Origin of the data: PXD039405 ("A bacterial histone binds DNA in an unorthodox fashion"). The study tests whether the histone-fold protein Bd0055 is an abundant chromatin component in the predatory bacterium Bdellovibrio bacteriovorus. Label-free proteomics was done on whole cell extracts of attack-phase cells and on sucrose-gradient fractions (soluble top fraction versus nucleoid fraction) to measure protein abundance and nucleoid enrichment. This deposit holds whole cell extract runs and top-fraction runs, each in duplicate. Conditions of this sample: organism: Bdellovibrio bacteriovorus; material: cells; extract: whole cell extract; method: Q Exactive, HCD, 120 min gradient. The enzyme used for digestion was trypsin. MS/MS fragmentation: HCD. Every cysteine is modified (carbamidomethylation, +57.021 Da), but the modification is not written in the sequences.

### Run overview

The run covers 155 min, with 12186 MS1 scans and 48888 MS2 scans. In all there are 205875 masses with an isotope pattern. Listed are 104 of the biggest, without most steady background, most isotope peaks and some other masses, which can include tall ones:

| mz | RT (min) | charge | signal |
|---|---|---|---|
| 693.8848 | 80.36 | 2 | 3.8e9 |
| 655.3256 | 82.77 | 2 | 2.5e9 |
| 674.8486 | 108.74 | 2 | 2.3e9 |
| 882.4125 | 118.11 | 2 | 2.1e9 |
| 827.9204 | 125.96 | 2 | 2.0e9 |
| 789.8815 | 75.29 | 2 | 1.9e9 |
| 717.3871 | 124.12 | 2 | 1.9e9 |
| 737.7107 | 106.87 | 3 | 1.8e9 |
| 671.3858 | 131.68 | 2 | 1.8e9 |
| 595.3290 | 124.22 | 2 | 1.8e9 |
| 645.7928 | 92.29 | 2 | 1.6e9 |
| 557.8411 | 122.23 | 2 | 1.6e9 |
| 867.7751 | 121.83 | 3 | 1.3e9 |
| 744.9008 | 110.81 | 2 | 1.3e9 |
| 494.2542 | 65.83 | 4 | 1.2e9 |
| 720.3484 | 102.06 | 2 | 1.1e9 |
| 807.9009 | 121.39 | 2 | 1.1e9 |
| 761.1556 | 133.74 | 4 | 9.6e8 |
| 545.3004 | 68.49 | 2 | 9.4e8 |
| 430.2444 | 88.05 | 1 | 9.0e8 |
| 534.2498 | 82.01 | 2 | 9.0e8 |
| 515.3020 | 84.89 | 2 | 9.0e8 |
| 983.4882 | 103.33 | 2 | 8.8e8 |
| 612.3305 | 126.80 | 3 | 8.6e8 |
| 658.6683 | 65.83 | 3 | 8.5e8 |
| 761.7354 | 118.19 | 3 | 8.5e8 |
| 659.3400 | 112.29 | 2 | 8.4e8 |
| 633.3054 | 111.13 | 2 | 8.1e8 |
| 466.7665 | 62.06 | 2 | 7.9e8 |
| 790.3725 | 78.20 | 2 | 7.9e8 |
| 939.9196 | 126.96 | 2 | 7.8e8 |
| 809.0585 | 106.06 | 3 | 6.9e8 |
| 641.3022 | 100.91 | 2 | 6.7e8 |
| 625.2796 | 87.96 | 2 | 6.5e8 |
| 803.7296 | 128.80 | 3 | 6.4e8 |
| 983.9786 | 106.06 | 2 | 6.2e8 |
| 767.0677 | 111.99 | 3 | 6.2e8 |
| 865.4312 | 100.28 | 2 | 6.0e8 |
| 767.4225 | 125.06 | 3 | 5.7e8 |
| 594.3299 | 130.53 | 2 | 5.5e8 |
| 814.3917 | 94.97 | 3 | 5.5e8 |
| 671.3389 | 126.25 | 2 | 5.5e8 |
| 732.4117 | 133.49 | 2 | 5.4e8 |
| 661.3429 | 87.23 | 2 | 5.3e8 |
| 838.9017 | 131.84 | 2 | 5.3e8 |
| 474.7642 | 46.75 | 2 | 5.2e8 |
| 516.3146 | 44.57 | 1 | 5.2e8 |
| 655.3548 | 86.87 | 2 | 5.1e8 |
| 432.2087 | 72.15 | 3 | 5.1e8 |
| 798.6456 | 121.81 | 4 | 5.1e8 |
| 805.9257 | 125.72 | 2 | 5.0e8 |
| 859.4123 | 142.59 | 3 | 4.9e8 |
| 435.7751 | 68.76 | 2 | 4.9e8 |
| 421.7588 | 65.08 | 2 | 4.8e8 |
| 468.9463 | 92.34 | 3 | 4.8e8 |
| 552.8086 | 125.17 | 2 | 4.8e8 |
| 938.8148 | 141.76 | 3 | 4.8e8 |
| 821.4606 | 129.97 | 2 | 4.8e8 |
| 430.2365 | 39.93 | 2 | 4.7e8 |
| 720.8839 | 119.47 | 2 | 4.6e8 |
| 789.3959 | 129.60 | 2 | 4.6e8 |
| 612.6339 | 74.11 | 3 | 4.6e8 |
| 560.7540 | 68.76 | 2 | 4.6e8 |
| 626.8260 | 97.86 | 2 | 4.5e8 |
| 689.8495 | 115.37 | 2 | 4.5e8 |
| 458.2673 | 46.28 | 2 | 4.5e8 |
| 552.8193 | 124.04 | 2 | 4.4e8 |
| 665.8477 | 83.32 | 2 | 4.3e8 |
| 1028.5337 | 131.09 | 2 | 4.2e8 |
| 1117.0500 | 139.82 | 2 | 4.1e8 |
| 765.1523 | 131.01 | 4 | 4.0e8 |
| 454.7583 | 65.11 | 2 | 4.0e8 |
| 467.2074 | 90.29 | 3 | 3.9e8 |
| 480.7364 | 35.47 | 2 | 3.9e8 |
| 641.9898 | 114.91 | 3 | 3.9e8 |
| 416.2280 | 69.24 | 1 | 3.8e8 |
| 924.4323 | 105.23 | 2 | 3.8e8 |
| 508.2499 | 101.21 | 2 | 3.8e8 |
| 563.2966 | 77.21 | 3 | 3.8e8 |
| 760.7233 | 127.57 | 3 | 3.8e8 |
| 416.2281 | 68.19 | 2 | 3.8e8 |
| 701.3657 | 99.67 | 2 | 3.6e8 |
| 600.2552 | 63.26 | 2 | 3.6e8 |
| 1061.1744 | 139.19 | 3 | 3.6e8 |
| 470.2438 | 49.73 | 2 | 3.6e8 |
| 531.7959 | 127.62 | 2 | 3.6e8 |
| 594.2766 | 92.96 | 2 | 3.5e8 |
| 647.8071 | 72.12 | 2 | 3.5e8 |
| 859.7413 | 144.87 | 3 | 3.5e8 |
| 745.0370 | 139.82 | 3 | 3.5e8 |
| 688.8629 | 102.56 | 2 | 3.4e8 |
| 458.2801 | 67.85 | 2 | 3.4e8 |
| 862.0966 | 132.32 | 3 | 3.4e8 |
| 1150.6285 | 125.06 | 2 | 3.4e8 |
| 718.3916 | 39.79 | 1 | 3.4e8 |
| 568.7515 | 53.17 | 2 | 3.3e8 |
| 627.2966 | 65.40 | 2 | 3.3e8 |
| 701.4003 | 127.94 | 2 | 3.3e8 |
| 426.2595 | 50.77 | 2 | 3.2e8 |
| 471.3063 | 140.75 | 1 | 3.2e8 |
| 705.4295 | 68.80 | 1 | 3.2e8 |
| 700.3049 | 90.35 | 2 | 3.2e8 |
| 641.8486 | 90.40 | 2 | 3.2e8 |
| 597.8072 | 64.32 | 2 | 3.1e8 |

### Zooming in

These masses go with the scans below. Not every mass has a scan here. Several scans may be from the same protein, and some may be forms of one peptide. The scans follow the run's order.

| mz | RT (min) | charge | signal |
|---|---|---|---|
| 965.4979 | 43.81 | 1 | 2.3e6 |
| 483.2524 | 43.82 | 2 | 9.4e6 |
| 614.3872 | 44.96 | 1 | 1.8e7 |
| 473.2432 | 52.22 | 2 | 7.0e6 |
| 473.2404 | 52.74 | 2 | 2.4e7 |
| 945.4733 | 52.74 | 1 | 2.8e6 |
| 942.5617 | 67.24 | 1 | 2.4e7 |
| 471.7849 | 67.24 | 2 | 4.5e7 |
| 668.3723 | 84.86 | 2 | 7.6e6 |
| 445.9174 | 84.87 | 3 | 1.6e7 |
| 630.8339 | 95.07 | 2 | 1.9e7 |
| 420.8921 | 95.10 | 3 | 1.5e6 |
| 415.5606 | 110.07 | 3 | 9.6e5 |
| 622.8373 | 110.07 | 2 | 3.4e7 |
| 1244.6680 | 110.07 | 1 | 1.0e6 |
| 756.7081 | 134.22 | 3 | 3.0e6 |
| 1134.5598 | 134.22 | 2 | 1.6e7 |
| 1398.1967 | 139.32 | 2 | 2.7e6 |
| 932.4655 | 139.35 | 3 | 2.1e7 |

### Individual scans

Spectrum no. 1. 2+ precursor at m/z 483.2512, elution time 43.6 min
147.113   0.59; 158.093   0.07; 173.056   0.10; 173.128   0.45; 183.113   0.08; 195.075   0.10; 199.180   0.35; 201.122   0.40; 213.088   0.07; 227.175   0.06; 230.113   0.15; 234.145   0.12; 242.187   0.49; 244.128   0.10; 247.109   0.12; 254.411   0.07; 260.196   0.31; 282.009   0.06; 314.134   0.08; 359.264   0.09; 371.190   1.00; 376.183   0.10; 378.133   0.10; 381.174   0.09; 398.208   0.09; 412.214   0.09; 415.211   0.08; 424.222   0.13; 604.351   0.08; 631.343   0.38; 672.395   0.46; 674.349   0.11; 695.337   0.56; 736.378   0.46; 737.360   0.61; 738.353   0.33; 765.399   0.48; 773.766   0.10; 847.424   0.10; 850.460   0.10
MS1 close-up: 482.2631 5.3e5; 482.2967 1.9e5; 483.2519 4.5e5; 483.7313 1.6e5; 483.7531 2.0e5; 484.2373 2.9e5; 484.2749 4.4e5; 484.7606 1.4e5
Peaks accounted for:
147.113: y1
213.088: b2-17
230.113: b2
242.187: y2-18
260.196: y2
314.134: b3-17
359.264: y3
378.133: internal-TEM[Oxidation]
672.395: y6-64
847.424: y7-17
Possible peptides: {"TQTEM[Oxidation]VLK": "near certain"}

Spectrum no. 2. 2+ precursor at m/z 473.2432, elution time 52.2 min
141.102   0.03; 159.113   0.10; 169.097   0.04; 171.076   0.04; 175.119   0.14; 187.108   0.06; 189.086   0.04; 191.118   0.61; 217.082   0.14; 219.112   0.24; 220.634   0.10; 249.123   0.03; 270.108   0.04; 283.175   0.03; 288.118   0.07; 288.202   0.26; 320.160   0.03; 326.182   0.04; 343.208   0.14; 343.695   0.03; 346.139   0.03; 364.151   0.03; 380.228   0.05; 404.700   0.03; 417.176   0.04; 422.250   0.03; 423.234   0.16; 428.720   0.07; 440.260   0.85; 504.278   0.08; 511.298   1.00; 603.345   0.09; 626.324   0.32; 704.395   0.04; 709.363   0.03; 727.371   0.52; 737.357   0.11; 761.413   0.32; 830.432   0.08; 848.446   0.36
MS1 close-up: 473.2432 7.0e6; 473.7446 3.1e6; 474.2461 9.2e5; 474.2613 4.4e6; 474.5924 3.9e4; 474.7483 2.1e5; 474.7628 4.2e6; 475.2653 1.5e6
Peaks accounted for:
141.102: internal-AP-28
169.097: internal-AP
175.119: y1
189.086: internal-TD-28
191.118: a2
217.082: internal-TD
219.112: b2
220.634: y4^2
249.123: internal-FT
270.108: internal-TDA-18
288.118: internal-TDA
320.160: b3
326.182: y3-17
343.208: y3
346.139: internal-FTD-18
364.151: internal-FTD
417.176: b4-18
422.250: y4-18
423.234: y4-17
428.720: y8-18^2
440.260: y4
511.298: y5
626.324: y6
709.363: y7-18
727.371: y7
Possible peptides: {"AFTDAPPAR": "near certain"}

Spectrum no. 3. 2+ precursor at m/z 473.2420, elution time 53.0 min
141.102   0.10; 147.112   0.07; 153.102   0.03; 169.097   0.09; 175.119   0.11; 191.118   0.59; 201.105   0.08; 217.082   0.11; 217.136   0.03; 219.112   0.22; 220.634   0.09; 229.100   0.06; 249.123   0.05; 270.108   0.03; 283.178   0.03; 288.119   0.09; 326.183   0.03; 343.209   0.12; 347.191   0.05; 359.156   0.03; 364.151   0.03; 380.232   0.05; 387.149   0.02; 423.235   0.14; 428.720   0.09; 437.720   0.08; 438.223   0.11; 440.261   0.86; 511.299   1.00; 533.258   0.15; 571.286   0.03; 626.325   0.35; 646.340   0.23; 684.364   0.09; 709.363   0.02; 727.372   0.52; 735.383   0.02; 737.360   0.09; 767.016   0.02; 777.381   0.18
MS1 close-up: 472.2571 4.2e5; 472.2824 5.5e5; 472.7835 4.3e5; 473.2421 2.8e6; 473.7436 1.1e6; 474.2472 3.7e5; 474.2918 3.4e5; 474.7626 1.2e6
Same precursor as scan 2. Shared peaks include that scan's b2, y1, y3, y4, y4^2, y5, y6 and y7.
Peaks accounted for:
141.102: internal-AP-28
169.097: internal-AP
175.119: y1
191.118: a2
217.082: internal-TD
219.112: b2
220.634: y4^2
249.123: internal-FT
270.108: internal-TDA-18
288.119: internal-TDA
326.183: y3-17
343.209: y3
364.151: internal-FTD
423.235: y4-17
428.720: y8-18^2
437.720: y8^2
440.261: y4
511.299: y5
626.325: y6
709.363: y7-18
727.372: y7
Possible peptides: {"AFTDAPPAR": "near certain"}

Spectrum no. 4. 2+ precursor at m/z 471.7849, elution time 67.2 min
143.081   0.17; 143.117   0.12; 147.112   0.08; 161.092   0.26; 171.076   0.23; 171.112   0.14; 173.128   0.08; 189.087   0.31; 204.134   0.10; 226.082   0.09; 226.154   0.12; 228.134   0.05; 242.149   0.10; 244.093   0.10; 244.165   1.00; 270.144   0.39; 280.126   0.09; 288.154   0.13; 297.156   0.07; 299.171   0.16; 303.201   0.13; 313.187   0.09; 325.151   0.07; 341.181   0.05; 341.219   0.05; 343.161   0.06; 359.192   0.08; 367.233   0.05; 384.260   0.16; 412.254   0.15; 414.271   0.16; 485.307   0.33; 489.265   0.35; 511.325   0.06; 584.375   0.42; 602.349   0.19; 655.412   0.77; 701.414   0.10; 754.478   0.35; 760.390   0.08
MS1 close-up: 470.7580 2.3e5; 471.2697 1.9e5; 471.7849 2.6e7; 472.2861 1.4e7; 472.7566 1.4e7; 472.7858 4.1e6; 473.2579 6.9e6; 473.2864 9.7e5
Peaks accounted for:
143.117: internal-VA-28
147.112: y1
161.092: a2
171.076: b2-18
171.112: internal-VA
189.087: b2
226.154: y2-18
228.134: internal-VAG
242.149: internal-AVA
244.165: y2
270.144: b3-18
288.154: b3
299.171: internal-AVAG
341.181: b4-18
341.219: internal-VAVA
359.192: b4
414.271: y4
485.307: y5
584.375: y6
655.412: y7
754.478: y8
Possible peptides: {"STVAVAGLPK": "near certain"}
Probably co-isolated: ENVLGEVGK, charge 2, m/z 472.76; its peaks: y2 204.134, b2 244.093, y3 303.201, b3 343.161, y5 489.265, y6 602.349, y7 701.414

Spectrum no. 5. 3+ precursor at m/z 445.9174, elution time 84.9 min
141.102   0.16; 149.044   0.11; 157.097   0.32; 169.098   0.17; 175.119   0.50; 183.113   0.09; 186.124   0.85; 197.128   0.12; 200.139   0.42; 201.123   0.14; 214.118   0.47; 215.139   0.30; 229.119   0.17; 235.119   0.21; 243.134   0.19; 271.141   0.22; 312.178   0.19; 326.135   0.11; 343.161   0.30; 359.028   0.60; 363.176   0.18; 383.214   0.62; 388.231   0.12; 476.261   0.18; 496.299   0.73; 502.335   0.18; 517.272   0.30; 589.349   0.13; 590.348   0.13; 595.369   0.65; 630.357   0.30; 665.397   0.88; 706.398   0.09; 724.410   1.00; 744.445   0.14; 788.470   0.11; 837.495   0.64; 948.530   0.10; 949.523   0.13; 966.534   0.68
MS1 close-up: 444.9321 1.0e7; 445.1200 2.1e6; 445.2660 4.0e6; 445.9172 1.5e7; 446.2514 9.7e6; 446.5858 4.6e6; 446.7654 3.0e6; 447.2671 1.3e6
Peaks accounted for:
157.097: b2
175.119: y1
186.124: internal-VN-28
201.123: internal-VE-28
214.118: internal-VN
215.139: internal-EI-28
229.119: internal-VE
243.134: internal-EI
271.141: b3
312.178: y2
343.161: internal-NVE
383.214: y3
496.299: y4
595.369: y5
706.398: y6-18
724.410: y6
837.495: y7
948.530: y8-18
966.534: y8
Possible peptides: {"GVNVEIEVIAHR": "likely", "GVNVEIEVLAHR": "long shot"}

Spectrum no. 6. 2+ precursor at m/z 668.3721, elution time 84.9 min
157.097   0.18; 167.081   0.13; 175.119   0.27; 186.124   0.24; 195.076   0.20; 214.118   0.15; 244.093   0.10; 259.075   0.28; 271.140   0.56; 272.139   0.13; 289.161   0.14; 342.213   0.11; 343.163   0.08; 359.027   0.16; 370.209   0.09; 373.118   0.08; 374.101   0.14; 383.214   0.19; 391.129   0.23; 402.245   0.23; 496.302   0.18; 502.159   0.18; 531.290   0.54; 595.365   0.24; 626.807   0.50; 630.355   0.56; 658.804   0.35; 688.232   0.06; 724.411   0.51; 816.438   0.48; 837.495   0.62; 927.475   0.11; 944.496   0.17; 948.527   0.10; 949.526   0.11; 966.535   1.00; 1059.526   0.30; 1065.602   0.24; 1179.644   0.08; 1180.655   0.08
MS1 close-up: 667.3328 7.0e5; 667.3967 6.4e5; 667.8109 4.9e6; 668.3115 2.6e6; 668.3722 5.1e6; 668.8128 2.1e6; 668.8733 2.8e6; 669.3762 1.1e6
Peaks accounted for:
157.097: b2
175.119: y1
186.124: internal-VN-28
214.118: internal-VN
271.140: b3
342.213: a4
343.163: internal-NVE
370.209: b4
383.214: y3
496.302: y4
595.365: y5
724.411: y6
837.495: y7
948.527: y8-18
949.526: y8-18+i
966.535: y8
1065.602: y9
1179.644: y10
1180.655: y10+i
Possible peptides: {"GVNVEIEVIAHR": "likely", "GVNVEIEVLAHR": "long shot"}
Probably co-isolated: QM[Oxidation]DQWVELNR, charge 2, m/z 667.81; its peaks: y2 289.161, b3 391.129, y3 402.245, y4 531.290, y5 630.355, y6 816.438, y7 944.496, y8 1059.526

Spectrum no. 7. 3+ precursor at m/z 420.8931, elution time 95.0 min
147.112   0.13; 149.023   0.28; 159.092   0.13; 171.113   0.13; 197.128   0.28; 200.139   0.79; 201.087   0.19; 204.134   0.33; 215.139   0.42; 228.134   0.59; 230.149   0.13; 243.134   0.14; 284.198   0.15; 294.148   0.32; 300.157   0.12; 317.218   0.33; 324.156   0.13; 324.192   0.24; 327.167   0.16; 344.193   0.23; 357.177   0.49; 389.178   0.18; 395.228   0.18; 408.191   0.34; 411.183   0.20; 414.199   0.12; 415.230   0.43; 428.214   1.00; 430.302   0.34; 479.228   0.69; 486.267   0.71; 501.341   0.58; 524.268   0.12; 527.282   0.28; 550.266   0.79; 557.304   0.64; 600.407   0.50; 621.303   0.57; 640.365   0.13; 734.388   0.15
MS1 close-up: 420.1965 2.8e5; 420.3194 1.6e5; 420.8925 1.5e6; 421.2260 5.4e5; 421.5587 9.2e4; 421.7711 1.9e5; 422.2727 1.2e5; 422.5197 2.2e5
Peaks accounted for:
147.112: y1
171.113: internal-AV
200.139: a2
201.087: internal-EA
215.139: internal-IE-28
228.134: b2
230.149: y2-64
243.134: internal-IE
284.198: internal-AVL
294.148: y2
300.157: internal-EAV
344.193: y3-64
357.177: b3
408.191: y3
411.183: b4-17
415.230: y4-64
428.214: b4
479.228: y4
486.267: y5-64
527.282: b5
550.266: y5
557.304: y6-64
621.303: y6
640.365: b6
734.388: y7
Possible peptides: {"NIEAVLAAANM[Oxidation]K": "near certain"}

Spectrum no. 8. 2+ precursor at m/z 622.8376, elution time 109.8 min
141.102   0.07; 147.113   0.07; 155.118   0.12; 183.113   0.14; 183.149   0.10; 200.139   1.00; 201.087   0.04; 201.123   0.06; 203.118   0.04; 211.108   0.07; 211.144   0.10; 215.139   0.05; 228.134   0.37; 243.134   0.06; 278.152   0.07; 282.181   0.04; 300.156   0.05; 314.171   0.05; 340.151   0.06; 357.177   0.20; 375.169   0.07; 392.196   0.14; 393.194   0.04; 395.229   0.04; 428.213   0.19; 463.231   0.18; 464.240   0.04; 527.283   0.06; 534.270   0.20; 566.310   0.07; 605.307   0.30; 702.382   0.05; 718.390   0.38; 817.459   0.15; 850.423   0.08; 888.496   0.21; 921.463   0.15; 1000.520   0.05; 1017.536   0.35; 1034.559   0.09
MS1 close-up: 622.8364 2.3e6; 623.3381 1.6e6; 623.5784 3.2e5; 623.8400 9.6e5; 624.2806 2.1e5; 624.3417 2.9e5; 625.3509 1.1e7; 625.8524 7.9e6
Relative to scan 7, this peptide measures about 16.00 Da lighter. Shared peaks include scan 7's b2, b3, b4, b5 and y1. Shifted by that mass: scan 7's y2 to 278.152, y3 to 392.196, y4 to 463.231, y5 to 534.270, y6 to 605.307.
Peaks accounted for:
147.113: y1
200.139: a2
201.087: internal-EA
211.108: b2-17
215.139: internal-IE-28
228.134: b2
243.134: internal-IE
278.152: y2
300.156: internal-EAV
314.171: internal-IEA
340.151: b3-17
357.177: b3
375.169: y3-17
392.196: y3
428.213: b4
463.231: y4
527.283: b5
534.270: y5
605.307: y6
718.390: y7
817.459: y8
888.496: y9
1000.520: y10-17
1017.536: y10
Possible peptides: {"NIEAVLAAANMK": "near certain"}

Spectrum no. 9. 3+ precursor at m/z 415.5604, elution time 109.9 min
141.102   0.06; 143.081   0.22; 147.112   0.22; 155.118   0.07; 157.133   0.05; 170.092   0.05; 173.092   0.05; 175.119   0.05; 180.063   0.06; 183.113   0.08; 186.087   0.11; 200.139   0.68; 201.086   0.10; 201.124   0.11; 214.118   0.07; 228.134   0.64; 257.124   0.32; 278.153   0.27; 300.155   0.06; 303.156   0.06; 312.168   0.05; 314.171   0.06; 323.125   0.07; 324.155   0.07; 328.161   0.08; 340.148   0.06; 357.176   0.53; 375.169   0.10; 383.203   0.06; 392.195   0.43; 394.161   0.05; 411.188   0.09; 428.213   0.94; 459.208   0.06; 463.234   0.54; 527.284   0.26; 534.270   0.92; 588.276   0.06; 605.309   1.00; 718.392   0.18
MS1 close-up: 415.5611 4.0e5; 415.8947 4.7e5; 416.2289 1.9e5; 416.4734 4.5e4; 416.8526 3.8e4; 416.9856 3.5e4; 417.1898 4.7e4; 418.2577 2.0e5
Same neutral mass as scan 8, at another charge and at about the same time. The peaks in common include scan 8's b5, y1, y2, y3, y4, y5, y6 and y7.
Peaks accounted for:
143.081: internal-AA
147.112: y1
173.092: internal-EA-28
186.087: internal-AN
200.139: a2
201.086: internal-EA
214.118: internal-AAA
228.134: b2
257.124: internal-AAN
278.153: y2
300.155: internal-EAV
303.156: y6^2
314.171: internal-IEA
328.161: internal-AAAN
340.148: b3-17
357.176: b3
375.169: y3-17
392.195: y3
411.188: b4-17
428.213: b4
463.234: y4
527.284: b5
534.270: y5
588.276: y6-17
605.309: y6
718.392: y7
Possible peptides: {"NIEAVLAAANMK": "near certain"}

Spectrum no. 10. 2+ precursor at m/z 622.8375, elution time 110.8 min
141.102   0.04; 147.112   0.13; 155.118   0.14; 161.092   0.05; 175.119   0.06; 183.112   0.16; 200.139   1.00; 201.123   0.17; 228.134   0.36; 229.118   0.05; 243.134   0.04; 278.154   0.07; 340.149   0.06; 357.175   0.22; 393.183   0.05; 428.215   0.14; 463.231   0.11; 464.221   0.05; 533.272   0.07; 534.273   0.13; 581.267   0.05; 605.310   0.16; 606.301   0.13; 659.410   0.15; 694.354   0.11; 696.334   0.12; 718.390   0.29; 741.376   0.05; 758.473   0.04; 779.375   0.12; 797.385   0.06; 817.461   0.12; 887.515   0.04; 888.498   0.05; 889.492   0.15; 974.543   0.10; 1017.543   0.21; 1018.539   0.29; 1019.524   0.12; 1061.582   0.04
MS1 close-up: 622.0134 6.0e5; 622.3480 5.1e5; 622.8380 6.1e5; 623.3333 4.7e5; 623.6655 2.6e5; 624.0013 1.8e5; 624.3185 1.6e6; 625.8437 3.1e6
Same precursor as scan 8. Recurring here: that scan's y2, y4, y5, y6, y7, y8, y9 and y10.
Peaks accounted for:
147.112: y1
200.139: a2
228.134: b2
243.134: internal-IE
278.154: y2
340.149: b3-17
357.175: b3
428.215: b4
463.231: y4
534.273: y5
605.310: y6
718.390: y7
817.461: y8
888.498: y9
1017.543: y10
Possible peptides: {"NIEAVLAAANMK": "near certain"}

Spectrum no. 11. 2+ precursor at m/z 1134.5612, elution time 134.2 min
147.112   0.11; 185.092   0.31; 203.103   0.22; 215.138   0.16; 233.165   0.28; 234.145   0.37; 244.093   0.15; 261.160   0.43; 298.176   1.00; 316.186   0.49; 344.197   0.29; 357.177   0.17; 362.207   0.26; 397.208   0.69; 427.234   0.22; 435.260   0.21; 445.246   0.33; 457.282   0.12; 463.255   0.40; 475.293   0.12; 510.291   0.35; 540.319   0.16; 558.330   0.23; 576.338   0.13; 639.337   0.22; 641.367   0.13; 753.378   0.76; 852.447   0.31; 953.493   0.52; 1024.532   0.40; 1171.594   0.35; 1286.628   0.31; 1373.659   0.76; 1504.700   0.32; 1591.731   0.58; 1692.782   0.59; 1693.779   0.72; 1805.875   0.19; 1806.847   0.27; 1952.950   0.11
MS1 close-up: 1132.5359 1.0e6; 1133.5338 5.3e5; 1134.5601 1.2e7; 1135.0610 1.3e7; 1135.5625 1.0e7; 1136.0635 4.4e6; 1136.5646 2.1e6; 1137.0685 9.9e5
Peaks accounted for:
147.112: y1
185.092: b2-18
203.103: b2
215.138: internal-TI
233.165: internal-IF-28
234.145: y2
244.093: internal-NE
261.160: internal-IF
298.176: b3-18
316.186: b3
344.197: internal-TIF-18
357.177: internal-NEI
362.207: internal-TIF
397.208: y3
435.260: a4
445.246: b4-18
463.255: b4
475.293: internal-TIFL
510.291: y4
558.330: b5-18
576.338: b5
639.337: y5
753.378: y6
852.447: y7
953.493: y8
1024.532: y9
1171.594: y10
1286.628: y11
1373.659: y12
1504.700: y13
1591.731: y14
1692.782: y15
1693.779: y15+i
1805.875: y16
Possible peptides: {"TTIFLTSMSDFATVNEIYSK": "near certain"}

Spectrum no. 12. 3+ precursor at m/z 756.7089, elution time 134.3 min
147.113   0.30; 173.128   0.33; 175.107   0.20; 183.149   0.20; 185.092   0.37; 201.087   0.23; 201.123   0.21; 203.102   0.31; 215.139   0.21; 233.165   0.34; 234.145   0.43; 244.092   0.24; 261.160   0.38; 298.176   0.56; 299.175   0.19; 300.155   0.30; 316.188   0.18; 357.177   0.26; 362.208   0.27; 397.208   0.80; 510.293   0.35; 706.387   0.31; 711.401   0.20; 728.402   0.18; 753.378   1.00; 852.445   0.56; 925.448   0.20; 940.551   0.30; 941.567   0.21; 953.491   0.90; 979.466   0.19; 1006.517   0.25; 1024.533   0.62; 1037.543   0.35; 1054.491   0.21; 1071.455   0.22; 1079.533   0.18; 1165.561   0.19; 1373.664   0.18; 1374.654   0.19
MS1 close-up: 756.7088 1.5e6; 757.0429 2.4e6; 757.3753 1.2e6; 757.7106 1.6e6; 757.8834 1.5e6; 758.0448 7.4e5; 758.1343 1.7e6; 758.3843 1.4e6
Same neutral mass as scan 11, in a different charge state and at about the same time. Recurring here: scan 11's y2, y3, y4, y6, y7, y8, y9 and y12.
Peaks accounted for:
147.113: y1
173.128: internal-TV-28
175.107: a2
185.092: b2-18
201.123: internal-TV
203.102: b2
215.139: internal-TI
233.165: internal-IF-28
234.145: y2
244.092: internal-NE
261.160: internal-IF
298.176: b3-18
316.188: b3
357.177: internal-NEI
362.208: internal-TIF
397.208: y3
510.293: y4
753.378: y6
852.445: y7
953.491: y8
1006.517: y9-18
1024.533: y9
1373.664: y12
Possible peptides: {"TTIFLTSMSDFATVNEIYSK": "near certain"}

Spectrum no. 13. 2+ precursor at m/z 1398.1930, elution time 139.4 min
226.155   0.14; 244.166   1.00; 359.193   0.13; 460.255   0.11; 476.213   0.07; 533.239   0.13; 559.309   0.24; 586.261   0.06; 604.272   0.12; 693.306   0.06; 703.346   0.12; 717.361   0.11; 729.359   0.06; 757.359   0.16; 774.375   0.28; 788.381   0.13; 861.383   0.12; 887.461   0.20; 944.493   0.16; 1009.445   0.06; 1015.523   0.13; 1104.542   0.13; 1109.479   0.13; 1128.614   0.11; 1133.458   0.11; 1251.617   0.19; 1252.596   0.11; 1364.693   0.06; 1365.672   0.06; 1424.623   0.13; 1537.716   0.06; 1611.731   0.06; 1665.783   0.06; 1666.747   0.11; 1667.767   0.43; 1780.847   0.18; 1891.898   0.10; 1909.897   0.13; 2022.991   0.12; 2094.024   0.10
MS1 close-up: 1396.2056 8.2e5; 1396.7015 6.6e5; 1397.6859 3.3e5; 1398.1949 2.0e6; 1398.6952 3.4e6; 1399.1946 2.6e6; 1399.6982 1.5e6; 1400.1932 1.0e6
Peaks accounted for:
226.155: y2-18
244.166: y2
359.193: y3
476.213: internal-PYSQ
559.309: y5
703.346: b7
757.359: b8-17
774.375: b8
887.461: b9
944.493: y9
1015.523: b10
1104.542: y10
1128.614: b11
1251.617: y11
1364.693: y12
1667.767: y15
1780.847: y16
1891.898: y17-17
Possible peptides: {"AVGPYSQAIQIGDMLFCSGQISIDPK": "very likely"}

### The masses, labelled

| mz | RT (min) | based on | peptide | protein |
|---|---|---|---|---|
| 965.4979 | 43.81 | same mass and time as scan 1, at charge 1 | TQTEM[Oxidation]VLK | tdcF |
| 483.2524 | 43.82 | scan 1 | TQTEM[Oxidation]VLK | tdcF |
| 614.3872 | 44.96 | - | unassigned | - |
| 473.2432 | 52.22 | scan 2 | AFTDAPPAR | tdcF |
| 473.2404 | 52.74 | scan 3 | AFTDAPPAR | tdcF |
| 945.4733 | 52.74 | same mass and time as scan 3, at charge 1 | AFTDAPPAR | tdcF |
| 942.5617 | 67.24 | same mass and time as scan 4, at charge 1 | STVAVAGLPK | tdcF |
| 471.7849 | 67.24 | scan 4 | STVAVAGLPK | tdcF |
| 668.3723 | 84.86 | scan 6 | GVNVEIEVIAHR (I or L uncertain) | tdcF |
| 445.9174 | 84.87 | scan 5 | GVNVEIEVIAHR (I or L uncertain) | tdcF |
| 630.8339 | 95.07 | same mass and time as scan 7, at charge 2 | NIEAVLAAANM[Oxidation]K | tdcF |
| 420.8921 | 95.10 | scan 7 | NIEAVLAAANM[Oxidation]K | tdcF |
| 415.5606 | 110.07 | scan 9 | NIEAVLAAANMK | tdcF |
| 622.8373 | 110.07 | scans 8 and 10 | NIEAVLAAANMK | tdcF |
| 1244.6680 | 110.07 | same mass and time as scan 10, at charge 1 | NIEAVLAAANMK | tdcF |
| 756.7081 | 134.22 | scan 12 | TTIFLTSMSDFATVNEIYSK | tdcF |
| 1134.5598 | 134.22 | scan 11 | TTIFLTSMSDFATVNEIYSK | tdcF |
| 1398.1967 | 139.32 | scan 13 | AVGPYSQAIQIGDMLFCSGQISIDPK | tdcF |
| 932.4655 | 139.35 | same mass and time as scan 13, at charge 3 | AVGPYSQAIQIGDMLFCSGQISIDPK | tdcF |

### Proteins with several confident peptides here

- Scans 1, 2, 3, 4, 5, 6, 7, 8, 9, 10, 11, 12 and 13: 7 peptides of Putative translation initiation inhibitor (tdcF, Q6MM76). These scans cover residues 13-38, 49-68 and 75-125 of its 125 residues.